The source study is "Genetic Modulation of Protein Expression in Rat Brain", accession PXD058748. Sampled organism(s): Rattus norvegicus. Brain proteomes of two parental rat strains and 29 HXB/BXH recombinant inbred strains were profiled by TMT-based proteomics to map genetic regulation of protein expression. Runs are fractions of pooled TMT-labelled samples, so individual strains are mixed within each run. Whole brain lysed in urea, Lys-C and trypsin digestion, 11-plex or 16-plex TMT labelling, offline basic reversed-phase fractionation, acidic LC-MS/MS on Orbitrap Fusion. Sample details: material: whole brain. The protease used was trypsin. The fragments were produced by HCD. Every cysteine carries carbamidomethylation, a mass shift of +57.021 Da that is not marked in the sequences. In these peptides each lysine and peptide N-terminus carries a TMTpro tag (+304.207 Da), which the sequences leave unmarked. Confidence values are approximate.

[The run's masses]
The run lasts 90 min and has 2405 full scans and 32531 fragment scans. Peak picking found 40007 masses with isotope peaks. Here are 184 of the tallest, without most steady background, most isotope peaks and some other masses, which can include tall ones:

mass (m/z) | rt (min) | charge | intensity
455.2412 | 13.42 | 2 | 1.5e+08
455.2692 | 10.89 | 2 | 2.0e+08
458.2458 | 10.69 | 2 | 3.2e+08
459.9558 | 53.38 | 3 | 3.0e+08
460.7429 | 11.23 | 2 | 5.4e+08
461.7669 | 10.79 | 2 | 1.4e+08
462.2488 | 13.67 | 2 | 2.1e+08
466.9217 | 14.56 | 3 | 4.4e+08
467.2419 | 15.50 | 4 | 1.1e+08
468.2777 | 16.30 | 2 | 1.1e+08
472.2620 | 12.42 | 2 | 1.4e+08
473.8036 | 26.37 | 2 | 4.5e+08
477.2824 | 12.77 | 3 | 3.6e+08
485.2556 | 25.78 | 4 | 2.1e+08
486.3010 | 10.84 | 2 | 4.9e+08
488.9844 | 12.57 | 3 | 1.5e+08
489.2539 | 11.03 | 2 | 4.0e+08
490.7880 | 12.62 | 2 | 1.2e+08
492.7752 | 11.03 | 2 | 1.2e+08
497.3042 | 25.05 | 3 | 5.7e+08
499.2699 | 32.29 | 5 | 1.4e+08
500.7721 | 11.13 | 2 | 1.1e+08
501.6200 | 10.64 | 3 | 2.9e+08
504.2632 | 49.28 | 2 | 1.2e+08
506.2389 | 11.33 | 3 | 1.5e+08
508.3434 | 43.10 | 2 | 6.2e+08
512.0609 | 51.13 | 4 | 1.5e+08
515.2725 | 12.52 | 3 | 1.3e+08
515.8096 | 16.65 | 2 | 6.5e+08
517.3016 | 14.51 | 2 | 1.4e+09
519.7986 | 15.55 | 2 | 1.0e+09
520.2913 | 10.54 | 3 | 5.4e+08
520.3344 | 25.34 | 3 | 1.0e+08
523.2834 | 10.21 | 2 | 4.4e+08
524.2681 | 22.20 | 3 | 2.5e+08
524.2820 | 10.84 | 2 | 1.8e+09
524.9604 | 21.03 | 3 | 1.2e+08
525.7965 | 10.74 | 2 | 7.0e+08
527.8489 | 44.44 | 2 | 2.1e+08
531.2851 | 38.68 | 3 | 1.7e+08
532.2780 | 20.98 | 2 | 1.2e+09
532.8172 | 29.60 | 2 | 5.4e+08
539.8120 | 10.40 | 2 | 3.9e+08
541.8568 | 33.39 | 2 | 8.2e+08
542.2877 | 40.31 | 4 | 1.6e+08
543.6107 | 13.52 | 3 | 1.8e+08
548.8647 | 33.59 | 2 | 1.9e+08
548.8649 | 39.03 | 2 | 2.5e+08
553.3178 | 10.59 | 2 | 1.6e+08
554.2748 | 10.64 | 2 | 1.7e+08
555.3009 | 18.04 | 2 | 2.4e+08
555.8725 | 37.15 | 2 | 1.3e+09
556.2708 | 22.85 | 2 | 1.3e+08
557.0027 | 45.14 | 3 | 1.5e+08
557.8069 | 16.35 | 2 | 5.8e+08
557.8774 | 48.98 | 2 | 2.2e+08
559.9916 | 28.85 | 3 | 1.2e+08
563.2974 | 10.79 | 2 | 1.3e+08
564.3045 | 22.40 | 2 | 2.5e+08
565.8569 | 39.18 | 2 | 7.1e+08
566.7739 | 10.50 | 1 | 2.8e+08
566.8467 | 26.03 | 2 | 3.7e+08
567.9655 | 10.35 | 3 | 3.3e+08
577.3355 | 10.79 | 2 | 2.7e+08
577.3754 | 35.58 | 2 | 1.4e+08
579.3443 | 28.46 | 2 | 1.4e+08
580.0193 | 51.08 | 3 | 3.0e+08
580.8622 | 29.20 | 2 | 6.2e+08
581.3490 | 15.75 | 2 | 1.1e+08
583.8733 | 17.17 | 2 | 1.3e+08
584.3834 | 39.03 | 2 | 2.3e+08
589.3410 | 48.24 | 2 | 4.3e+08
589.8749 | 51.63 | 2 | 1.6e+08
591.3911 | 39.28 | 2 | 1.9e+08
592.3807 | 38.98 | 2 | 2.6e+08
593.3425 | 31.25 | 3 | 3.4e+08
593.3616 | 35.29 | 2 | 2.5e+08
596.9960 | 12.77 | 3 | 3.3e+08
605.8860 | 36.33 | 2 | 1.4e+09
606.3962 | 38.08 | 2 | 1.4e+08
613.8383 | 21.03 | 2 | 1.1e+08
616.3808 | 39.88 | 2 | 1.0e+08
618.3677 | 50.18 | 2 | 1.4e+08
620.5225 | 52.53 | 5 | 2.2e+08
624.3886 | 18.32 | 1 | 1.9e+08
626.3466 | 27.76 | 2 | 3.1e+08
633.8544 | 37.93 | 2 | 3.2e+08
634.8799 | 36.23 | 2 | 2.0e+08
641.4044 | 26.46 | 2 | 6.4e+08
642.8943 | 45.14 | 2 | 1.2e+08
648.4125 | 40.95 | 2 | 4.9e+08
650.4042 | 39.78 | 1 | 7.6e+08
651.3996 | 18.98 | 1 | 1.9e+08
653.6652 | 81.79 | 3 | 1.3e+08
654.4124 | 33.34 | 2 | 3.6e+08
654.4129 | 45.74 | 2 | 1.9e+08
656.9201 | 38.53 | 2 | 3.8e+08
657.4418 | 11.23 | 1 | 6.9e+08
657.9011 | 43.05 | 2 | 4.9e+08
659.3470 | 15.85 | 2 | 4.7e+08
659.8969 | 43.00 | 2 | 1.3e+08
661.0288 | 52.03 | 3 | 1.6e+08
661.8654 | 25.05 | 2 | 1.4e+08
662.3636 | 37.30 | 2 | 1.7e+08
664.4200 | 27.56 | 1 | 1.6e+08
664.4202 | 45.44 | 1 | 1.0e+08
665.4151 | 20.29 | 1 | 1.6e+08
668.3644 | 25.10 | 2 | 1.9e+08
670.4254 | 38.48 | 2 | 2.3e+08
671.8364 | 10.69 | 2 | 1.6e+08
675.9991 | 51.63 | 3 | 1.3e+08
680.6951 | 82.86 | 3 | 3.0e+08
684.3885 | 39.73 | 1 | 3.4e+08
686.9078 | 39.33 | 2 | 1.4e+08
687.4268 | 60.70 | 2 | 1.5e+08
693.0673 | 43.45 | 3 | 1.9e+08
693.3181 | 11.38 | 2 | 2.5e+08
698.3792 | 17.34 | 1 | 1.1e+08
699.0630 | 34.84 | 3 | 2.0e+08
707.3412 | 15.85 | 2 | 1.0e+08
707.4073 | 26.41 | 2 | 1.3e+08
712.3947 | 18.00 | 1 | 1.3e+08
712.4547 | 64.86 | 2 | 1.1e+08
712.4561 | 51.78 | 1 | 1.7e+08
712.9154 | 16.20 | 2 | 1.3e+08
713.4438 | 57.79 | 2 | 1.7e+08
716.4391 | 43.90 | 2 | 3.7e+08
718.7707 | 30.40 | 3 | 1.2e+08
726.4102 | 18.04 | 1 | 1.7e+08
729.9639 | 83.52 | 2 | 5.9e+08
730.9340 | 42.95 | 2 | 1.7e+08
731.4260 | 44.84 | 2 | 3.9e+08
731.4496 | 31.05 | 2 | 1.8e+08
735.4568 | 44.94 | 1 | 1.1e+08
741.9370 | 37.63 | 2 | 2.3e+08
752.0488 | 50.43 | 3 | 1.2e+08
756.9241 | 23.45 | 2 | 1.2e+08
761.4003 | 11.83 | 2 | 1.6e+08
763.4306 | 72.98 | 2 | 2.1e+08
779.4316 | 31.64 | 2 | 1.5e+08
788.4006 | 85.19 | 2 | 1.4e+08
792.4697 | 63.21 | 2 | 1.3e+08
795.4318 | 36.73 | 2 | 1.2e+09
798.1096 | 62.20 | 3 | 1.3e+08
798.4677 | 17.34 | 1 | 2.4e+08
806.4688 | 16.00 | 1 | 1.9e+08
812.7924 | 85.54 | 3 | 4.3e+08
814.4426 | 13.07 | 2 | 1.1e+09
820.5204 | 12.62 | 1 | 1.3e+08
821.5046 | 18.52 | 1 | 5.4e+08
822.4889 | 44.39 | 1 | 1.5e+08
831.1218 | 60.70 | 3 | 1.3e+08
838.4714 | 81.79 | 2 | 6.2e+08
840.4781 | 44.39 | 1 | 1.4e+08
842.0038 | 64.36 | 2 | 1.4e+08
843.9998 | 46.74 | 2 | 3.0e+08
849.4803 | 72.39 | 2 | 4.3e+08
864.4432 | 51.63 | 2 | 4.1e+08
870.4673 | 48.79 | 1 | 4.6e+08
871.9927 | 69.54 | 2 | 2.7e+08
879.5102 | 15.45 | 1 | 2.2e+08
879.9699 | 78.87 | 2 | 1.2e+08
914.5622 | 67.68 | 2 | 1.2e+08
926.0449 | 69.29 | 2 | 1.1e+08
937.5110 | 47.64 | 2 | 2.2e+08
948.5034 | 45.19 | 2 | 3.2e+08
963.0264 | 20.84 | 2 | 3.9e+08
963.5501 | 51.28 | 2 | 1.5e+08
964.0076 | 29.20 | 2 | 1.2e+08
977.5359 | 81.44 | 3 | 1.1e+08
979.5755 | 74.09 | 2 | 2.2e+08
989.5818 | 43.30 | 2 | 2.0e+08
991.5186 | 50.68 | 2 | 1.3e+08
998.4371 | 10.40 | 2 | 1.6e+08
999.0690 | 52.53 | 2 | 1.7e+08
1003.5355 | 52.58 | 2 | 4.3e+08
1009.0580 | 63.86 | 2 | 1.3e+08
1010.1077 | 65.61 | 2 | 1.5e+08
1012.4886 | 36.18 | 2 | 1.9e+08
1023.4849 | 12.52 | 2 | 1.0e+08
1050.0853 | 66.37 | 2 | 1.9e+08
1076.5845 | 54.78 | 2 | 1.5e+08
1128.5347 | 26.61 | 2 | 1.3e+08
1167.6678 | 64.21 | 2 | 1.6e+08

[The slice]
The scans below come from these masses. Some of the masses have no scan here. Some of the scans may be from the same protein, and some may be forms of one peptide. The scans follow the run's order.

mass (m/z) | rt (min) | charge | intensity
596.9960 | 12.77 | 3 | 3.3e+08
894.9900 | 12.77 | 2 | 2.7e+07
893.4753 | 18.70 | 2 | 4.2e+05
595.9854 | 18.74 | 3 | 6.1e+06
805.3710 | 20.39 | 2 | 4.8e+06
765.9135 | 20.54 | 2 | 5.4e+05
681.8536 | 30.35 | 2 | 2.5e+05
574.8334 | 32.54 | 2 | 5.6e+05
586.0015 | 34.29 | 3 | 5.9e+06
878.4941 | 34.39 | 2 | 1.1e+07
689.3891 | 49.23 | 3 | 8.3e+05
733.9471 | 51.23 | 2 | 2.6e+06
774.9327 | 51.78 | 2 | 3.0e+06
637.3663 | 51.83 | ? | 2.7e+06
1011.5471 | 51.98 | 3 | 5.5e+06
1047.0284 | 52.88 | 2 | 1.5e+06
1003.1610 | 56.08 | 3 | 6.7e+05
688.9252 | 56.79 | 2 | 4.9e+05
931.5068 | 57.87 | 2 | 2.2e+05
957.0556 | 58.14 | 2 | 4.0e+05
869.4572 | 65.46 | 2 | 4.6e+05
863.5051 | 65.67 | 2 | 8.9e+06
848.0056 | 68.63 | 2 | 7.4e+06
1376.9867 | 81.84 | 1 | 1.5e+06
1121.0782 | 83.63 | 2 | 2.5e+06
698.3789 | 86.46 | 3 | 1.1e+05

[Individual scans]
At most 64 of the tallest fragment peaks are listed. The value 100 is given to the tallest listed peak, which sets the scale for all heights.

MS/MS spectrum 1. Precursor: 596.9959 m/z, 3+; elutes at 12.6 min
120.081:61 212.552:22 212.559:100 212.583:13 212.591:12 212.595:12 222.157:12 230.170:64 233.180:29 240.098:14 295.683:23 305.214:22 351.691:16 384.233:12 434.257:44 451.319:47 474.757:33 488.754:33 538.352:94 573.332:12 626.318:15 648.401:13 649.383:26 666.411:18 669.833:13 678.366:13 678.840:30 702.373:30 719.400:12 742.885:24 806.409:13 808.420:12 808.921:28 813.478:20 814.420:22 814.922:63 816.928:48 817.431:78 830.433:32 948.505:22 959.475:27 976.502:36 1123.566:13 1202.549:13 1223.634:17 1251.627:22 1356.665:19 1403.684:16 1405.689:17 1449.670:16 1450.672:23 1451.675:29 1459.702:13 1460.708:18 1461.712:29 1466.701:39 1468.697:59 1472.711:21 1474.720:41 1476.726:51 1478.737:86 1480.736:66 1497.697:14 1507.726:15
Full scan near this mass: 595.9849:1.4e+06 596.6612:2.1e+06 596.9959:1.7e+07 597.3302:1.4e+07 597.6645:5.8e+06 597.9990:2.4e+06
Hits: {"EREQEFQSK": "99%"}
Peak identities:
120.08 → imm. F
295.68 → b2²⁺
305.21 → whole tag
351.69 → b3-NH3²⁺
434.26 → b1
451.32 → y1
488.75 → b5²⁺
538.35 → y2
573.33 → b2-NH3
626.32 → b7²⁺
648.40 → y3-H2O
649.38 → y3-NH3
666.41 → y3
669.83 → b8²⁺
678.37 → y8²⁺
702.37 → b3-NH3
719.40 → b3
813.48 → y4
830.43 → b4-NH3
948.51 → a5
959.48 → b5-NH3
976.50 → b5
1123.57 → b6
1223.63 → a7
1251.63 → b7

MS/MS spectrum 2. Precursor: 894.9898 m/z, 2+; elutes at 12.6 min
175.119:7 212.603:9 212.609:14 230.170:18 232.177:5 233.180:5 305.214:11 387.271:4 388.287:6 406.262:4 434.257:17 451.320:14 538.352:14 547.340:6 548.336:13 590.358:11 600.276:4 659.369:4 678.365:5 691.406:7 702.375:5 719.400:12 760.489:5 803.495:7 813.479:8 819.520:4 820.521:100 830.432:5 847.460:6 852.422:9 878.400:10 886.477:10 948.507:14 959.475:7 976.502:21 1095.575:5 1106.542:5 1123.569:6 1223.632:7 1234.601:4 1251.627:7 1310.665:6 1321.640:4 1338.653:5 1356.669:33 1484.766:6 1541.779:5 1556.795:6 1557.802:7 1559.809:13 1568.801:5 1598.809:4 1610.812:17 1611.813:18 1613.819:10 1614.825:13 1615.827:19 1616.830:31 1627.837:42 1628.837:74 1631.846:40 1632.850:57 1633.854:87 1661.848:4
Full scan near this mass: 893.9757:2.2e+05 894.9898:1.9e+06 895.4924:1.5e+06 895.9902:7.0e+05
The same neutral mass as scan 1, in a different charge state and at about the same time. The peaks in common include that scan's b3, b5, b6, b7, y1, y2, y4 and y8²⁺.
Hits: {"EREQEFQSK": "99%"}
Peak identities:
305.21 → whole tag
406.26 → a1
434.26 → b1
451.32 → y1
538.35 → y2
590.36 → b2
678.37 → y8²⁺
691.41 → a3
702.38 → b3-NH3
719.40 → b3
813.48 → y4
830.43 → b4-NH3
847.46 → b4
886.48 → parent-NH3²⁺
948.51 → a5
959.48 → b5-NH3
976.50 → b5
1095.58 → a6
1106.54 → b6-NH3
1123.57 → b6
1223.63 → a7
1234.60 → b7-NH3
1251.63 → b7
1310.67 → a8
1321.64 → b8-NH3
1338.65 → b8

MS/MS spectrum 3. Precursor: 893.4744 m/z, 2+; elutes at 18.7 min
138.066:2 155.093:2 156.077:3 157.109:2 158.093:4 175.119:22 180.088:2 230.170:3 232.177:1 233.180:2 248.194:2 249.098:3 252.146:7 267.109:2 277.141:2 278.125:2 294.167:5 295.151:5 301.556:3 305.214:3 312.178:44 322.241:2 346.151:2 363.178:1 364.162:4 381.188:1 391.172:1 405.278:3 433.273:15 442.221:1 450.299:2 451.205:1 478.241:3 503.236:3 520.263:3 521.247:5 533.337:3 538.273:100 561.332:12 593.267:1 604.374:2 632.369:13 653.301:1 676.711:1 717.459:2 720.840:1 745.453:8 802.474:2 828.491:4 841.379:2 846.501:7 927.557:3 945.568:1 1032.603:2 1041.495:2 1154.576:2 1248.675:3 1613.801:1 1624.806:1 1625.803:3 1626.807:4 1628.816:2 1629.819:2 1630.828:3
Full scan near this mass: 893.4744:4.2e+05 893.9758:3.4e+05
Hits: {"QQALTVSTDPEHR": "99%"}
Peak identities:
157.11 → y1-H2O
158.09 → y1-NH3
175.12 → y1
249.10 → internal EH-H2O
267.11 → internal EH
294.17 → y2-H2O
295.15 → y2-NH3
305.21 → whole tag
312.18 → y2
346.15 → internal PEH-H2O
364.16 → internal PEH
405.28 → a1
433.27 → b1
520.26 → y4-H2O
521.25 → y9²⁺
533.34 → a2
538.27 → y4
561.33 → b2
604.37 → a3
632.37 → b3
653.30 → y5
717.46 → a4
745.45 → b4
828.49 → b5-H2O
841.38 → y7
846.50 → b5
927.56 → b6-H2O
945.57 → b6
1032.60 → b7
1041.50 → y9
1154.58 → y10
1248.68 → b9

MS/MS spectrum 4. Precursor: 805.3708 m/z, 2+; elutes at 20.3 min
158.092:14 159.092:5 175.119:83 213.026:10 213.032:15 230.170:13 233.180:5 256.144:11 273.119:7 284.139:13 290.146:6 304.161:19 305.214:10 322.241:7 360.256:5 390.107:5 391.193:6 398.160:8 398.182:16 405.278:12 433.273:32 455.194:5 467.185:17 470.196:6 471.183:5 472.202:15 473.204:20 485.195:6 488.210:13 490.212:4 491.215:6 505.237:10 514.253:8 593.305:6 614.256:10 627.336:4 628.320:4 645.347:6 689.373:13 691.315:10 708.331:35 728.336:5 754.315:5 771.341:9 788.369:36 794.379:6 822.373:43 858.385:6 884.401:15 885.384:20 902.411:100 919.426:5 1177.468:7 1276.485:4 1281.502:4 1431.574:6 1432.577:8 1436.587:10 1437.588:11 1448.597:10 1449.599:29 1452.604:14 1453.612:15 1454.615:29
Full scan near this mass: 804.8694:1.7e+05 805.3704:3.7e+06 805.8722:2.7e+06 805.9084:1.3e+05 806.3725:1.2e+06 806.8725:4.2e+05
Hits: {"QCDNPWNTDR": "99%"}
Peak identities:
158.09 → y1-NH3
159.09 → imm. W
175.12 → y1
256.14 → internal PW-CO
273.12 → y2-NH3
284.14 → internal PW
290.15 → y2
305.21 → whole tag
390.11 → internal CDN
391.19 → y3
398.18 → internal NPW
405.28 → a1
433.27 → b1
488.21 → y4-NH3
505.24 → y4
593.31 → b2
614.26 → internal PWNTD
691.32 → y5
708.33 → b3
771.34 → y6-NH3
788.37 → y6
794.38 → a4
822.37 → b4
884.40 → y7-H2O
885.38 → y7-NH3
902.41 → y7
919.43 → b5
1177.47 → y9

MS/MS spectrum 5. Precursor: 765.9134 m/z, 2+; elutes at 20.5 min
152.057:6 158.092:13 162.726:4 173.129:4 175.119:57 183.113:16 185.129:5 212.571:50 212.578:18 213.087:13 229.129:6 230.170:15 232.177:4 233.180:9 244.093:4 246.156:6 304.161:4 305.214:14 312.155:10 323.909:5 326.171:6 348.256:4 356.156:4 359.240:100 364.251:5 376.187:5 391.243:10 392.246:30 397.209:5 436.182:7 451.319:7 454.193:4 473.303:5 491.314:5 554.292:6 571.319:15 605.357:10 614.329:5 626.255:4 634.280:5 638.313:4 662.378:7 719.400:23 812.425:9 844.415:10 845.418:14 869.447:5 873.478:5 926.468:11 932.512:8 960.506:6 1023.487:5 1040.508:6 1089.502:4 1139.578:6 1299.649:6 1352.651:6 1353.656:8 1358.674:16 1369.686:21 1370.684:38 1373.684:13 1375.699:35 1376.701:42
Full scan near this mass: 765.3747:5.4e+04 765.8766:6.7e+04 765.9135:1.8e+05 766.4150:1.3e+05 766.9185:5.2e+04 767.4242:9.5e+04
Hits: {"SVNGGPGSPDLAR": "99%"}
Peak identities:
158.09 → y1-NH3
175.12 → y1
185.13 → internal LA
213.09 → internal PD
229.13 → y2-NH3
246.16 → y2
305.21 → whole tag
326.17 → internal PDL
359.24 → y3
364.25 → a1
392.25 → b1
397.21 → internal PDLA
454.19 → internal PGSPD
473.30 → b2-H2O
491.31 → b2
554.29 → y5-NH3
571.32 → y5
605.36 → b3
662.38 → b4
719.40 → b5
812.43 → y8
869.45 → y9
873.48 → b7
926.47 → y10
932.51 → a8
960.51 → b8
1023.49 → y11-NH3
1040.51 → y11
1139.58 → y12

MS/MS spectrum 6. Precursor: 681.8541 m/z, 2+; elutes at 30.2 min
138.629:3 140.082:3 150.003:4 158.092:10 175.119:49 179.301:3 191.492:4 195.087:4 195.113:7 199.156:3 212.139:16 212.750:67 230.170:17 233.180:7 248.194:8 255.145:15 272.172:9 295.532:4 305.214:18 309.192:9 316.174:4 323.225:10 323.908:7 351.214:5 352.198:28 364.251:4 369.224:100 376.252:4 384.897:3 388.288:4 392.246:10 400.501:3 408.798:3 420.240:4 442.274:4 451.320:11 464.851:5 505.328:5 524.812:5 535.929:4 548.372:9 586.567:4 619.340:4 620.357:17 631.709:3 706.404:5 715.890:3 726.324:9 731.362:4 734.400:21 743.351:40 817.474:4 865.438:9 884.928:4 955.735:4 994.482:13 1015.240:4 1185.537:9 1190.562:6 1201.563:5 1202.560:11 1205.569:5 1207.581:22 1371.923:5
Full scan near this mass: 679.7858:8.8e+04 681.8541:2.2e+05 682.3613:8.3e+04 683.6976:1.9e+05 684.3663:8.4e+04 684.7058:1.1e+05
Hits: {"SLDNMEPPR": "99%"}
Peak identities:
158.09 → y1-NH3
175.12 → y1
195.11 → internal PP
255.15 → y2-NH3
272.17 → y2
305.21 → whole tag
351.21 → y3-H2O
352.20 → y3-NH3
364.25 → a1
369.22 → y3
392.25 → b1
505.33 → b2
620.36 → b3
706.40 → a4
726.32 → y6-NH3
734.40 → b4
743.35 → y6
865.44 → b5
994.48 → b6

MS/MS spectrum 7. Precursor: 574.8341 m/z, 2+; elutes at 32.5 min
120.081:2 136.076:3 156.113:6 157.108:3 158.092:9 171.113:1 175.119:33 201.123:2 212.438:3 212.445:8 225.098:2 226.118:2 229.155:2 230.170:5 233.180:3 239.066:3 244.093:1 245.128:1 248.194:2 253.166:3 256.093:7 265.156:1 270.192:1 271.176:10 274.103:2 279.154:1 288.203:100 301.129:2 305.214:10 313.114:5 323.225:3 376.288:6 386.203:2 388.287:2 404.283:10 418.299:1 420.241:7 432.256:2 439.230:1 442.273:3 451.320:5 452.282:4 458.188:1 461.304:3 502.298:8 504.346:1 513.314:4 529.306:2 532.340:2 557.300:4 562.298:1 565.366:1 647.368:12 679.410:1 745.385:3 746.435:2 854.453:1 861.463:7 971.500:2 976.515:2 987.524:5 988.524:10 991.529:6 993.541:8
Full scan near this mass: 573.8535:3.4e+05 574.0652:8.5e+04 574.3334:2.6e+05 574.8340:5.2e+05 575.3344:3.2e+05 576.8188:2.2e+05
Hits: {"VGADVDLR": "99%"}
Peak identities:
157.11 → y1-H2O
158.09 → y1-NH3
175.12 → y1
244.09 → internal GAD
270.19 → y2-H2O
271.18 → y2-NH3
288.20 → y2
305.21 → whole tag
376.29 → a1
386.20 → y3-NH3
404.28 → b1
461.30 → b2
502.30 → y4
504.35 → a3
532.34 → b3
647.37 → b4
745.39 → y7
746.44 → b5
861.46 → b6

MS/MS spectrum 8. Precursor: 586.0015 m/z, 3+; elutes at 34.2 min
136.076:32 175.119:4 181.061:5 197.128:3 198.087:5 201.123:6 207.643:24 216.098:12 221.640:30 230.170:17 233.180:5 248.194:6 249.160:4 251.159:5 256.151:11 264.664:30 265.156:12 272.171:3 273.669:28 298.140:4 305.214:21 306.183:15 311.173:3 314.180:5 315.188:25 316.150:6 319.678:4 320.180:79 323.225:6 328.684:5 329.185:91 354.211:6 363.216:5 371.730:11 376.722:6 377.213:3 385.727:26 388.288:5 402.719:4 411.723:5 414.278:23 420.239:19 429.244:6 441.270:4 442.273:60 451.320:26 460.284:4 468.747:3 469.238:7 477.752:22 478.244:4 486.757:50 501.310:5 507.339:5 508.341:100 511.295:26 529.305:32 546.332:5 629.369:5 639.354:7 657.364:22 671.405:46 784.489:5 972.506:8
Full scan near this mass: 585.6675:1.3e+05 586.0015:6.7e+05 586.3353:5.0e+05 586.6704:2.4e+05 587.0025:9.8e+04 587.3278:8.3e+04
Hits: {"HSQLSDLYGK": "99%"}
Peak identities:
136.08 → imm. Y
198.09 → internal SQ-H2O
201.12 → internal LS
216.10 → internal SQ
221.64 → b1²⁺
256.15 → b2-H2O²⁺
265.16 → b2²⁺
298.14 → internal LSD-H2O
305.21 → whole tag
316.15 → internal LSD
320.18 → b3-H2O²⁺
329.19 → b3²⁺
376.72 → b4-H2O²⁺
377.21 → b4-NH3²⁺
385.73 → b4²⁺
414.28 → a1
420.24 → b5-H2O²⁺
429.24 → b5²⁺
442.27 → b1
451.32 → y1
477.75 → b6-H2O²⁺
478.24 → b6-NH3²⁺
486.76 → b6²⁺
501.31 → a2
508.34 → y2
511.30 → b2-H2O
529.31 → b2
629.37 → a3
639.35 → b3-H2O
657.36 → b3
671.41 → y3
784.49 → y4
972.51 → b6

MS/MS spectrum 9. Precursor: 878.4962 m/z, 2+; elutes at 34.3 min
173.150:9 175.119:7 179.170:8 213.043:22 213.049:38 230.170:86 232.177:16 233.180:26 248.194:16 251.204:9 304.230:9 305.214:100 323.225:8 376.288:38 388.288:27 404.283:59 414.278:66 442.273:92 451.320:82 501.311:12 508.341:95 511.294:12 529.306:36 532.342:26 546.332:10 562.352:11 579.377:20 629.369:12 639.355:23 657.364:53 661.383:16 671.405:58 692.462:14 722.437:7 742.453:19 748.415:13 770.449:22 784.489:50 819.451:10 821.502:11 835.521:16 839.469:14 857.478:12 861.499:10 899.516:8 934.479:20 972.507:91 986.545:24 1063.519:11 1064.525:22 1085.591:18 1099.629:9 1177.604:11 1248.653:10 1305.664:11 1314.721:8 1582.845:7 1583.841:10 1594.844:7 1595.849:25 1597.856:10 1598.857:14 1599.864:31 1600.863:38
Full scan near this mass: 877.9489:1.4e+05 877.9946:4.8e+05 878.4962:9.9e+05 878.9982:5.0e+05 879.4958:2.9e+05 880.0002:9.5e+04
The same neutral mass as scan 8, in a different charge state and at about the same time. The peaks in common include that scan's b1, b2, b3, b6, y1, y2, y3 and y4.
Hits: {"HSQLSDLYGK": "99%"}
Peak identities:
305.21 → whole tag
414.28 → a1
442.27 → b1
451.32 → y1
501.31 → a2
508.34 → y2
511.29 → b2-H2O
529.31 → b2
629.37 → a3
639.36 → b3-H2O
657.36 → b3
671.41 → y3
742.45 → a4
770.45 → b4
784.49 → y4
839.47 → b5-H2O
857.48 → b5
899.52 → y5
972.51 → b6
986.55 → y6
1085.59 → b7
1099.63 → y7
1248.65 → b8
1305.66 → b9
1314.72 → y9
Looks chimeric with: VQESADELQK, 2+, precursor 877.99. Ions: b2 532.34, y2 579.38, b3 661.38, y3 692.46, b4 748.42, b5 819.45, y4 821.50, b6 934.48, b7 1063.52

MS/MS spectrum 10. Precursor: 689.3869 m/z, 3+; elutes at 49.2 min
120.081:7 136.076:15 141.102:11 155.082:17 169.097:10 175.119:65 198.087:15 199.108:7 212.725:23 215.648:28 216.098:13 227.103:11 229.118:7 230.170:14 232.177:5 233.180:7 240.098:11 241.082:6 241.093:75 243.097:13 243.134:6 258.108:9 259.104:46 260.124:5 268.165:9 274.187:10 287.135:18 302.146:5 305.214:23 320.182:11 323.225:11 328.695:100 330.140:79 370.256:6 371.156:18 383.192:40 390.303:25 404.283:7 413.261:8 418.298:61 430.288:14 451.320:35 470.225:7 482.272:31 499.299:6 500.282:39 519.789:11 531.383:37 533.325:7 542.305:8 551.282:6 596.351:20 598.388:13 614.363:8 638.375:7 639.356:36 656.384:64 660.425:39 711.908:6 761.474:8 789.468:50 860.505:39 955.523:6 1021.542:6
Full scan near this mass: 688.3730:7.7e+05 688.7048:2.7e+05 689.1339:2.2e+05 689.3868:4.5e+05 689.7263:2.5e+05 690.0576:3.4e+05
Hits: {"IIEEAPAPGIDPEVRR": "90%"}
Peak identities:
141.10 → internal AP-CO
155.08 → internal PG
169.10 → internal AP
175.12 → y1
199.11 → internal PE-CO
215.65 → y3²⁺
227.10 → internal PE
229.12 → internal ID
243.13 → internal IE
268.17 → internal PGI
305.21 → whole tag
320.18 → y5-NH3²⁺
328.70 → y5²⁺
383.19 → internal PGID
390.30 → a1
413.26 → y3-NH3
418.30 → b1
430.29 → y3
482.27 → internal PEVR
519.79 → y9²⁺
531.38 → b2
542.31 → y4-NH3
551.28 → internal PAPGID
638.38 → y5-H2O
639.36 → y12²⁺
656.38 → y5
660.43 → b3
761.47 → a4
789.47 → b4
860.51 → b5
1021.54 → y9-NH3

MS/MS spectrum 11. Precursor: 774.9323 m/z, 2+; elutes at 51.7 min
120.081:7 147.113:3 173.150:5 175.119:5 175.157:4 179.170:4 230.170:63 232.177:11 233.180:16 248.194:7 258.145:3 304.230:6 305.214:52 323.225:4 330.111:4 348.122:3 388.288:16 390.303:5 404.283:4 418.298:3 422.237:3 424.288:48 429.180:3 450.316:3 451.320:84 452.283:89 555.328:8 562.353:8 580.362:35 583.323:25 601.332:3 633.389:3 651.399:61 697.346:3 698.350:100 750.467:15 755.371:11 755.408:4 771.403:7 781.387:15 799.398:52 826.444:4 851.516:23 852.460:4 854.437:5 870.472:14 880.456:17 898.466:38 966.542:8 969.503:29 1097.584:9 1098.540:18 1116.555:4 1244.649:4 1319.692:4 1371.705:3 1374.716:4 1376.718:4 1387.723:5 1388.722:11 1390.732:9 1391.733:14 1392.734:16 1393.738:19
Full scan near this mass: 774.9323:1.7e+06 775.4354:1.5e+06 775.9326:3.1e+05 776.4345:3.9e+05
Hits: {"FMDTVAEK": "99%"}
Peak identities:
120.08 → imm. F
305.21 → whole tag
330.11 → internal MDT-H2O
348.12 → internal MDT
424.29 → a1
451.32 → y1
452.28 → b1
555.33 → a2
562.35 → y2-H2O
580.36 → y2
583.32 → b2
633.39 → y3-H2O
651.40 → y3
698.35 → b3
750.47 → y4
771.40 → a4
781.39 → b4-H2O
799.40 → b4
851.52 → y5
870.47 → a5
880.46 → b5-H2O
898.47 → b5
966.54 → y6
969.50 → b6
1097.58 → y7
1098.54 → b7

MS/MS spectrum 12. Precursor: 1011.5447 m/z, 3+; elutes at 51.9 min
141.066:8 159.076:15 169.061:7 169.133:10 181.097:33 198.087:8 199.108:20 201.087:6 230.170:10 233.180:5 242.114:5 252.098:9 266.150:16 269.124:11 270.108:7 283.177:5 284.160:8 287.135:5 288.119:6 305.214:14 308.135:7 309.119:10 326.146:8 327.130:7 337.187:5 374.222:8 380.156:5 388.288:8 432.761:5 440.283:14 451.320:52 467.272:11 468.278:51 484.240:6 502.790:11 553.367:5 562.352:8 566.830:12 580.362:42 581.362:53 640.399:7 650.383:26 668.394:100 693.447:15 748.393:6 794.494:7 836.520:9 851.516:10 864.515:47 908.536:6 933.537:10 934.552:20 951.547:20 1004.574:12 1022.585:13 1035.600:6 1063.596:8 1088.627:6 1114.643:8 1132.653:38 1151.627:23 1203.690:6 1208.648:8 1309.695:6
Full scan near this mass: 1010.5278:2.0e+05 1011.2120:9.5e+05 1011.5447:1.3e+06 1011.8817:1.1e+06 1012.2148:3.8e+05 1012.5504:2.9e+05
Hits: {"YLSPVSAEGTQGGTIAPM(+15.99)TGTIEK": "99%"}
Peak identities:
141.07 → internal SA-H2O
159.08 → internal SA
201.09 → internal AE
266.15 → internal SPV-H2O
269.12 → internal GTQ-H2O
270.11 → internal SAE-H2O
284.16 → internal SPV
287.14 → internal GTQ
288.12 → internal SAE
305.21 → whole tag
440.28 → a1
451.32 → y1
468.28 → b1
484.24 → internal PVSAE
553.37 → a2
562.35 → y2-H2O
580.36 → y2
581.36 → b2
640.40 → a3
650.38 → b3-H2O
668.39 → b3
693.45 → y3
794.49 → y4
836.52 → a5
851.52 → y5
864.52 → b5
933.54 → b6-H2O
934.55 → y6-H2O
951.55 → b6
1004.57 → b7-H2O
1022.59 → b7
1035.60 → y7-CH4SO
1132.65 → y8-CH4SO
1151.63 → b8
1203.69 → y9-CH4SO
1208.65 → b9
1309.70 → b10

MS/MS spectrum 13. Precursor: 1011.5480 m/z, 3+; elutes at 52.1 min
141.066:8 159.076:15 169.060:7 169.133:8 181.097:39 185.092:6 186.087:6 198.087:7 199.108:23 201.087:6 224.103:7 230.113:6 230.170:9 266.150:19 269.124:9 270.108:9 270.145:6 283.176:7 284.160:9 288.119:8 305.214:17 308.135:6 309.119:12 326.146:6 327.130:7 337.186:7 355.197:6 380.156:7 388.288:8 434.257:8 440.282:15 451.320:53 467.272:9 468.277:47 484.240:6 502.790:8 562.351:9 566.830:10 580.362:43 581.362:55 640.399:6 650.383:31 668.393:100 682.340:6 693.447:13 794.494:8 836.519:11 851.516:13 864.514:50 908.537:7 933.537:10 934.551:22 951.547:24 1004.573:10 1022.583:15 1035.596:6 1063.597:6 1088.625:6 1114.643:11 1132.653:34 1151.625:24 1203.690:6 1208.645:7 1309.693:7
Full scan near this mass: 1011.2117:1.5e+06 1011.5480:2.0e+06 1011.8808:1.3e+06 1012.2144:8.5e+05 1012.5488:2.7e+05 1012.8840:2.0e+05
The same precursor as scan 12 and at about the same time. The peaks in common include scan 12's b8, b9, b10, y1, y2, y3, y4 and y5.
Hits: {"YLSPVSAEGTQGGTIAPM(+15.99)TGTIEK": "90%"}
Peak identities:
141.07 → internal SA-H2O
159.08 → internal SA
185.09 → internal SP
186.09 → internal QG
201.09 → internal AE
230.11 → internal TQ
266.15 → internal SPV-H2O
270.11 → internal SAE-H2O
284.16 → internal SPV
288.12 → internal SAE
305.21 → whole tag
355.20 → internal PVSA
440.28 → a1
451.32 → y1
468.28 → b1
484.24 → internal PVSAE
562.35 → y2-H2O
580.36 → y2
581.36 → b2
640.40 → a3
650.38 → b3-H2O
668.39 → b3
693.45 → y3
794.49 → y4
836.52 → a5
851.52 → y5
864.51 → b5
933.54 → b6-H2O
934.55 → y6-H2O
951.55 → b6
1004.57 → b7-H2O
1022.58 → b7
1035.60 → y7-CH4SO
1132.65 → y8-CH4SO
1151.63 → b8
1203.69 → y9-CH4SO
1208.65 → b9
1309.69 → b10

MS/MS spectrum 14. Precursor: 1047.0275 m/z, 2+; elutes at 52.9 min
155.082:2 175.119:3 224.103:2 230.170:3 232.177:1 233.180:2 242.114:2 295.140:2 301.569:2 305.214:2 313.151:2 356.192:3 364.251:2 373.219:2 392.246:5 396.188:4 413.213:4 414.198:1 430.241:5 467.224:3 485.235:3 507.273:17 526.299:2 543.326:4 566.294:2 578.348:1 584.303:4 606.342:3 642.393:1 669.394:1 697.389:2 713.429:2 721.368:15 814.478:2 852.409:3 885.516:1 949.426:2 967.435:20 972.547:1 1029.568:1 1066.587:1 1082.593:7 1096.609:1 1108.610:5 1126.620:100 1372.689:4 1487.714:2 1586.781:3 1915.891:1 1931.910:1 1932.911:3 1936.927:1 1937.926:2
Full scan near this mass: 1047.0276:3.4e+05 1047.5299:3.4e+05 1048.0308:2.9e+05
Hits: {"SDVDMDPGSATAVLGPTR": "99%"}
Peak identities:
155.08 → internal PG
175.12 → y1
224.10 → internal PGS-H2O
242.11 → internal PGS
305.21 → whole tag
313.15 → internal PGSA
356.19 → y3-NH3
364.25 → a1
373.22 → y3
392.25 → b1
413.21 → y4-NH3
414.20 → internal PGSAT
430.24 → y4
485.24 → internal PGSATA
507.27 → b2
526.30 → y5-NH3
543.33 → y5
578.35 → a3
606.34 → b3
642.39 → y6
713.43 → y7
721.37 → b4
814.48 → y8
852.41 → b5
885.52 → y9
949.43 → b6-H2O
967.44 → b6
972.55 → y10
1029.57 → y11
1108.61 → y12-H2O
1126.62 → y12
1372.69 → y14
1487.71 → y15
1586.78 → y16

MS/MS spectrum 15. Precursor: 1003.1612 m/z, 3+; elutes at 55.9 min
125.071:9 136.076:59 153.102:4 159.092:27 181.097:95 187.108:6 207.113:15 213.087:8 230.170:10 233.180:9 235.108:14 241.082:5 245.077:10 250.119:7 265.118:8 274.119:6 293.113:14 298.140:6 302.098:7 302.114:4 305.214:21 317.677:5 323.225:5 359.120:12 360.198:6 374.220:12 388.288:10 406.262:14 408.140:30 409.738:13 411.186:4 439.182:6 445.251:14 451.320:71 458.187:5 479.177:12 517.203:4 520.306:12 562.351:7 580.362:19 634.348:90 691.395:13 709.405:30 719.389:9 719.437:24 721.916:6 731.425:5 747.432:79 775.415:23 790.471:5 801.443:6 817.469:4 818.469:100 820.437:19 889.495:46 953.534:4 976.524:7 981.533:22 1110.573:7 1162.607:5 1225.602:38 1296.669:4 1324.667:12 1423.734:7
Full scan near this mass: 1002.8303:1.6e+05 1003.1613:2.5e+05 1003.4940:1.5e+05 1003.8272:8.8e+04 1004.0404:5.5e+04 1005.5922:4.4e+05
Hits: {"TNNIAYEDVVGGEDWSPM(+15.99)EEK": "90%"}
Peak identities:
136.08 → imm. Y
159.09 → imm. W
207.11 → internal AY-CO
235.11 → internal AY
245.08 → internal ED
265.12 → internal YE-CO
274.12 → internal WS
293.11 → internal YE
302.10 → internal GED
302.11 → internal DW
305.21 → whole tag
359.12 → internal GGED
406.26 → b1
408.14 → internal YED
451.32 → y1
479.18 → internal AYED
520.31 → b2
562.35 → y2-H2O
580.36 → y2
634.35 → b3
691.40 → y3-H2O
709.41 → y3
719.44 → a4
747.43 → b4
790.47 → a5
801.44 → b5-NH3
818.47 → b5
889.50 → y5-CH4SO
953.53 → a6
976.52 → y6-CH4SO
981.53 → b6
1110.57 → b7
1162.61 → y7-CH4SO
1225.60 → b8
1296.67 → a9
1324.67 → b9
1423.73 → b10

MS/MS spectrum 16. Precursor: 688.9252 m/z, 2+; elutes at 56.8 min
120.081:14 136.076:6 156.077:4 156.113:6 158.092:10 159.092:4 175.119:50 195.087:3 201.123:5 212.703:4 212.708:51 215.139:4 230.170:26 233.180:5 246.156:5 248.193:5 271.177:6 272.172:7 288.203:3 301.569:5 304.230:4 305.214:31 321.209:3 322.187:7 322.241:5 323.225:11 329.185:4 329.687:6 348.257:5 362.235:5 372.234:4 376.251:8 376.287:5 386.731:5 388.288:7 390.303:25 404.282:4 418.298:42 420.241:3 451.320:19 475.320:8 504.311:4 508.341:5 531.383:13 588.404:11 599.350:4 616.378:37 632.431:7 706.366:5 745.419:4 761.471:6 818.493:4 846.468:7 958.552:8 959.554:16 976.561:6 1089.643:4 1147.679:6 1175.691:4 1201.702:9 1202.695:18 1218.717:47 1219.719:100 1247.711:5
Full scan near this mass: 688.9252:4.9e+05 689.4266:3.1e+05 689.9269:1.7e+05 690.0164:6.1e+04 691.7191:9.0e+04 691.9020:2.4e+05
Hits: {"IITEGASILR": "99%"}
Peak identities:
158.09 → y1-NH3
175.12 → y1
271.18 → y2-NH3
288.20 → y2
305.21 → whole tag
390.30 → a1
418.30 → b1
531.38 → b2
599.35 → y6-NH3
616.38 → y6
632.43 → b3
745.42 → y7
761.47 → b4
818.49 → b5
846.47 → y8
958.55 → b7-H2O
959.55 → y9
976.56 → b7
1089.64 → b8

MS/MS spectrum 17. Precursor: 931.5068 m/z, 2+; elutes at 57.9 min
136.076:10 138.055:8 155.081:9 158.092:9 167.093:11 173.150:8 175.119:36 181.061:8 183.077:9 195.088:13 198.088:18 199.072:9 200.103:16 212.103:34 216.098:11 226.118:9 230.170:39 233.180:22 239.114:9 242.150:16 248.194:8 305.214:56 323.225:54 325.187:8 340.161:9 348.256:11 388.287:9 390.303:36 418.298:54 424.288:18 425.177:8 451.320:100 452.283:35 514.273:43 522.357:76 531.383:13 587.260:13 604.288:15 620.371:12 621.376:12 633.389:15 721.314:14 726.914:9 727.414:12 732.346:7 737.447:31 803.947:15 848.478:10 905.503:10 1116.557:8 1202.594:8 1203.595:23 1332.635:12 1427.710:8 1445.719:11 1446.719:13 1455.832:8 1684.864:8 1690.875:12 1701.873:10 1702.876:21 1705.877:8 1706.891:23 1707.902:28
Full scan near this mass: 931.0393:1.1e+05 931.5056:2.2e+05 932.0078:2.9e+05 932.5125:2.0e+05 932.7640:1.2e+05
Hits: {"LLESGGGLVQPGGSMR": "90%"}
Peak identities:
158.09 → y1-NH3
175.12 → y1
305.21 → whole tag
390.30 → a1
418.30 → b1
531.38 → b2
587.26 → y6-NH3
604.29 → y6
732.35 → y7
1202.59 → y13

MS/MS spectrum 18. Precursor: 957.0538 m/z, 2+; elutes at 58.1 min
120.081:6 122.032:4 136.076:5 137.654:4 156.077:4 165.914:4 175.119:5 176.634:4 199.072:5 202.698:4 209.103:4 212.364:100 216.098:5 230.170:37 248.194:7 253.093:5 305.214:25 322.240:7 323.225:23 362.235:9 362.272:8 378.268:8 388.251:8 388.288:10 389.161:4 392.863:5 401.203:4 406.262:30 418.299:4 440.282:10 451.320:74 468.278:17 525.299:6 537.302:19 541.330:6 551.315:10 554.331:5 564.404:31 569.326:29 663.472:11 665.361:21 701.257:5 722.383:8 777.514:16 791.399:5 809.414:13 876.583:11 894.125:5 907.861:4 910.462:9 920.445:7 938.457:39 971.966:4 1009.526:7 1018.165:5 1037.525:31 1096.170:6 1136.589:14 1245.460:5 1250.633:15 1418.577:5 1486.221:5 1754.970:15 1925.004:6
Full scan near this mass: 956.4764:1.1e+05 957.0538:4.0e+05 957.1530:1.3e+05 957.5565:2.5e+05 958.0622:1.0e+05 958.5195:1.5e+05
Hits: {"TMQGSEVVNVLK": "99%"}
Peak identities:
305.21 → whole tag
378.27 → a1
406.26 → b1
451.32 → y1
537.30 → b2
564.40 → y2
663.47 → y3
665.36 → b3
722.38 → b4
777.51 → y4
791.40 → b5-H2O
809.41 → b5
876.58 → y5
910.46 → a6
920.45 → b6-H2O
938.46 → b6
1009.53 → a7
1037.53 → b7
1136.59 → b8
1250.63 → b9

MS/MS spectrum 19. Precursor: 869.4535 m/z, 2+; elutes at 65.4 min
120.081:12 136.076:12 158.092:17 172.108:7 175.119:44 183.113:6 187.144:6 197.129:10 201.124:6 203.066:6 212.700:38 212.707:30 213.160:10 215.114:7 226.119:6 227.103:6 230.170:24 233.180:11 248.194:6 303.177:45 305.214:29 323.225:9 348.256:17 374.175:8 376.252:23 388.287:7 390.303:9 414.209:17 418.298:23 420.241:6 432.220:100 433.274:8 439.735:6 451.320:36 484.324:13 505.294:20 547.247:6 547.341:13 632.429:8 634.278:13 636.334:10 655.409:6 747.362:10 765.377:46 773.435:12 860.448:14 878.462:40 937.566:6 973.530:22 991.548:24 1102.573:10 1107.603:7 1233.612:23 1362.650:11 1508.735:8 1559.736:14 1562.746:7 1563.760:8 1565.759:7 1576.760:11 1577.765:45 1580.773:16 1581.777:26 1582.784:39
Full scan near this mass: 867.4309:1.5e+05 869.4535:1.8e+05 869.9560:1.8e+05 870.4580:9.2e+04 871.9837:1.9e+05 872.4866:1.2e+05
Hits: {"AEMELLISDEAGR": "99%"}
Peak identities:
158.09 → y1-NH3
175.12 → y1
183.11 → internal IS-H2O
201.12 → internal IS
203.07 → internal SD
215.11 → y2-NH3
303.18 → y3
305.21 → whole tag
348.26 → a1
374.18 → internal MEL
376.25 → b1
414.21 → y4-H2O
432.22 → y4
505.29 → b2
547.25 → y5
634.28 → y6
636.33 → b3
747.36 → y7
765.38 → b4
860.45 → y8
878.46 → b5
973.53 → y9
991.55 → b6
1102.57 → y10
1233.61 → y11
1362.65 → y12

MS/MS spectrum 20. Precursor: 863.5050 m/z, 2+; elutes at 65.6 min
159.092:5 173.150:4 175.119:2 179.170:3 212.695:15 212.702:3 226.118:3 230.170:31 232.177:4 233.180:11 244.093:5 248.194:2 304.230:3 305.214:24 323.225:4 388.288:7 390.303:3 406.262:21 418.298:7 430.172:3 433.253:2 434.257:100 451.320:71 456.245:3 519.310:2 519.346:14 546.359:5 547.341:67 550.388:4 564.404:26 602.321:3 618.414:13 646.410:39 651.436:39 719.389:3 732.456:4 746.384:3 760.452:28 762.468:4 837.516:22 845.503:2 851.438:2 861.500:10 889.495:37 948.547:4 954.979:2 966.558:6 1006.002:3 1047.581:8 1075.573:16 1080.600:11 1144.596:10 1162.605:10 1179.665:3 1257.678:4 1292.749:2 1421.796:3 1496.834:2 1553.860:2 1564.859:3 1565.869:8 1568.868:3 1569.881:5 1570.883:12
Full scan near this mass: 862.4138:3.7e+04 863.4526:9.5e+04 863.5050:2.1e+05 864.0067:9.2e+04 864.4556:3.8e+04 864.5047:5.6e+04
Hits: {"ELVNEWSLK": "99%"}
Peak identities:
159.09 → imm. W
244.09 → internal NE
305.21 → whole tag
406.26 → a1
430.17 → internal NEW
434.26 → b1
451.32 → y1
456.25 → internal LVNE
519.35 → a2
547.34 → b2
564.40 → y2
618.41 → a3
646.41 → b3
651.44 → y3
732.46 → a4
760.45 → b4
837.52 → y4
861.50 → a5
889.50 → b5
948.55 → y5-H2O
966.56 → y5
1047.58 → a6
1075.57 → b6
1080.60 → y6
1144.60 → b7-H2O
1162.61 → b7
1179.67 → y7
1257.68 → b8-H2O
1292.75 → y8

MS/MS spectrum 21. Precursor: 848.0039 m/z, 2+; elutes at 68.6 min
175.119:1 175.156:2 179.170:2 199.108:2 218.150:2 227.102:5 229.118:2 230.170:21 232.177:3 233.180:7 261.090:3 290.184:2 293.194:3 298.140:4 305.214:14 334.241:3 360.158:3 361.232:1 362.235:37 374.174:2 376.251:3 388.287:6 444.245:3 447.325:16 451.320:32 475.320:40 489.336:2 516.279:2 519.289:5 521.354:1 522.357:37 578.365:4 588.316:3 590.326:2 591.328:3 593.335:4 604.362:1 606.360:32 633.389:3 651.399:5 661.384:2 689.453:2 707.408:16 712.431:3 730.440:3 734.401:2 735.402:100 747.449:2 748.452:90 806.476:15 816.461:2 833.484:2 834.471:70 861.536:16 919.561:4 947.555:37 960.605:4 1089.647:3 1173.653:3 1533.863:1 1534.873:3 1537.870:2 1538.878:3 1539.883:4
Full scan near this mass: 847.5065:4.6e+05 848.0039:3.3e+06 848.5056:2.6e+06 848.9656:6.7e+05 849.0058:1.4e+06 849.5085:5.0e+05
Hits: {"GLMEVLPEAK": "99%"}
Peak identities:
199.11 → internal PE-CO
227.10 → internal PE
229.12 → internal EV
261.09 → internal ME
298.14 → internal PEA
305.21 → whole tag
334.24 → a1
360.16 → internal MEV
362.24 → b1
374.17 → internal LME
447.33 → a2
451.32 → y1
475.32 → b2
522.36 → y2
578.37 → a3
606.36 → b3
633.39 → y3-H2O
651.40 → y3
707.41 → a4
730.44 → y4-H2O
735.40 → b4
748.45 → y4
806.48 → a5
816.46 → b5-H2O
834.47 → b5
861.54 → y5
919.56 → a6
947.56 → b6
960.61 → y6
1089.65 → y7
1173.65 → b8

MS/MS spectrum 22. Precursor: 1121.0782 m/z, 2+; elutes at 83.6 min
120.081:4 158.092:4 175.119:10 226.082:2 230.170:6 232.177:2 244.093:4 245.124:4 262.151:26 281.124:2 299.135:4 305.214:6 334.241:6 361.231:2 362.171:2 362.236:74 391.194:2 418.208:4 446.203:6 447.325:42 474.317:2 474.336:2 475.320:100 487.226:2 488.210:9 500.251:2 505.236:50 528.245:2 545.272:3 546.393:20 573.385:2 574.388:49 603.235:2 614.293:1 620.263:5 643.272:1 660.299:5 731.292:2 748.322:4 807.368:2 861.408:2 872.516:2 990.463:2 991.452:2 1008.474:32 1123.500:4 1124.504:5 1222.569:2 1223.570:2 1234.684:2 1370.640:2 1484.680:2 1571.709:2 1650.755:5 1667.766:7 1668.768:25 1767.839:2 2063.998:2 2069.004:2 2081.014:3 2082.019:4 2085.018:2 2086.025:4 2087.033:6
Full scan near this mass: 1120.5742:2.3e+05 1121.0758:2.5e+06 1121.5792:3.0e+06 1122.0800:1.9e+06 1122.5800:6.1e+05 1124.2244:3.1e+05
Hits: {"GLVPSNFVDFIQDNESR": "99%"}
Peak identities:
120.08 → imm. F
158.09 → y1-NH3
175.12 → y1
244.09 → internal QD
245.12 → y2-NH3
262.15 → y2
281.12 → internal PSN-H2O
299.14 → internal PSN
305.21 → whole tag
334.24 → a1
362.17 → internal FVD
362.24 → b1
391.19 → y3
446.20 → internal PSNF
447.33 → a2
475.32 → b2
487.23 → y4-H2O
488.21 → y4-NH3
505.24 → y4
545.27 → internal PSNFV
546.39 → a3
574.39 → b3
603.24 → y5-NH3
620.26 → y5
660.30 → internal PSNFVD
731.29 → y6-NH3
748.32 → y6
861.41 → y7
872.52 → b6
990.46 → y8-H2O
991.45 → y8-NH3
1008.47 → y8
1123.50 → y9
1124.50 → y9 isotope
1222.57 → y10
1223.57 → y10 isotope
1667.77 → y14

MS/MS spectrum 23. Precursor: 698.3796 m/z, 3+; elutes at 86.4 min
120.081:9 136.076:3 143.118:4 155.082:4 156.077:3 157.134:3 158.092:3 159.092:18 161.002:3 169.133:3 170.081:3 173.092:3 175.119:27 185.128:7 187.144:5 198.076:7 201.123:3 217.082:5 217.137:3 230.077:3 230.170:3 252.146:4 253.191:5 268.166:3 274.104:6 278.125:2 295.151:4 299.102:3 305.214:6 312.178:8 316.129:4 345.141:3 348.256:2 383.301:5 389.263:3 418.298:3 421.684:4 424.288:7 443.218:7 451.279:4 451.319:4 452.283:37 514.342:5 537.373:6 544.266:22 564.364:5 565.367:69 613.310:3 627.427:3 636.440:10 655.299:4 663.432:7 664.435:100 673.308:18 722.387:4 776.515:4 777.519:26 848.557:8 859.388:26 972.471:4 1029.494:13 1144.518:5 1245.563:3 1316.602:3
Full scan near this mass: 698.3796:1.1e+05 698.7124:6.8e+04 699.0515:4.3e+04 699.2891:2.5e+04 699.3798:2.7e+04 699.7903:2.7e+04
Hits: {"FLVLATDGLWETMHR": "99%"}
Peak identities:
120.08 → imm. F
155.08 → internal AT-H2O
157.13 → internal LA-CO
158.09 → y1-NH3
159.09 → imm. W
173.09 → internal AT
175.12 → y1
185.13 → internal LA
217.08 → internal TD
274.10 → internal TDG
295.15 → y2-NH3
305.21 → whole tag
312.18 → y2
316.13 → internal WE
345.14 → internal ATDG
421.68 → y6-NH3²⁺
424.29 → a1
443.22 → y3
452.28 → b1
537.37 → a2
544.27 → y4
565.37 → b2
636.44 → a3
655.30 → y5-H2O
664.44 → b3
673.31 → y5
777.52 → b4
848.56 → b5
859.39 → y6
972.47 → y7
1029.49 → y8
1144.52 → y9
1245.56 → y10
1316.60 → y11

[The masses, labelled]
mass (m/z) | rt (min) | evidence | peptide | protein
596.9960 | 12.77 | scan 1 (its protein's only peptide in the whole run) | EREQEFQSK | Atp6v1g2 (rests on one peptide)
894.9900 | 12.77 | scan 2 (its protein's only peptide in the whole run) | EREQEFQSK | Atp6v1g2 (rests on one peptide)
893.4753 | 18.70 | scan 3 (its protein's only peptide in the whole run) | QQALTVSTDPEHR | Copb2 (rests on one peptide)
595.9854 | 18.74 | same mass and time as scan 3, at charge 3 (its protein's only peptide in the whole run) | QQALTVSTDPEHR | Copb2 (rests on one peptide)
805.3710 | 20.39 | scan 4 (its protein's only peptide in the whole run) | QCDNPWNTDR | Slc6a1 (rests on one peptide)
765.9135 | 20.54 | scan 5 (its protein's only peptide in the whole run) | SVNGGPGSPDLAR | Pcdh7 (rests on one peptide)
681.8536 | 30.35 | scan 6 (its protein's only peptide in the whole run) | SLDNMEPPR | Araf (rests on one peptide)
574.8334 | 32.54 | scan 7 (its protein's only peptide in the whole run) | VGADVDLR | Casp1 (rests on one peptide)
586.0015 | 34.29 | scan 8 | HSQLSDLYGK | Grin2b
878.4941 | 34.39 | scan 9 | HSQLSDLYGK | Grin2b
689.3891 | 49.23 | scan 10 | IIEEAPAPGIDPEVRR | Mccc1
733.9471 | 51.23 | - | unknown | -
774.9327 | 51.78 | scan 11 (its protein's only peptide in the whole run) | FMDTVAEK | Clu (rests on one peptide)
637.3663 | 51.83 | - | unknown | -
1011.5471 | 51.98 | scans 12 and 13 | YLSPVSAEGTQGGTIAPM(+15.99)TGTIEK | Mccc1
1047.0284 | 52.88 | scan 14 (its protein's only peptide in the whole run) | SDVDMDPGSATAVLGPTR | Arhgef1 (rests on one peptide)
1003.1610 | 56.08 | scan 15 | TNNIAYEDVVGGEDWSPM(+15.99)EEK | Scg2
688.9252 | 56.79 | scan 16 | IITEGASILR | Ppp3ca
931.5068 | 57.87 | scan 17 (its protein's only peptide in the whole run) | LLESGGGLVQPGGSMR | RCG21092 (A6KDI1) (rests on one peptide)
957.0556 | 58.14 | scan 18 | TMQGSEVVNVLK | Pdcd6ip
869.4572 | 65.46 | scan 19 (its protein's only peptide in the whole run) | AEMELLISDEAGR | Usp20 (rests on one peptide)
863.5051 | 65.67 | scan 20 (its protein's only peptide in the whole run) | ELVNEWSLK | Chmp3 (rests on one peptide)
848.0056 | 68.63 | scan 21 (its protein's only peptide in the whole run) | GLMEVLPEAK | Adprh (rests on one peptide)
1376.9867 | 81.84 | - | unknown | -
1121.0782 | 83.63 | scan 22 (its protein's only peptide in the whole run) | GLVPSNFVDFIQDNESR | Rimbp2 (rests on one peptide)
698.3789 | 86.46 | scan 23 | FLVLATDGLWETMHR | Pdp1

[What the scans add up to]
- Scans 10, 12 and 13: 2 peptides of Methylcrotonoyl-CoA carboxylase subunit alpha, mitochondrial (Mccc1, Q5I0C3). These scans cover residues 281-296 and 632-655 of its 715 residues.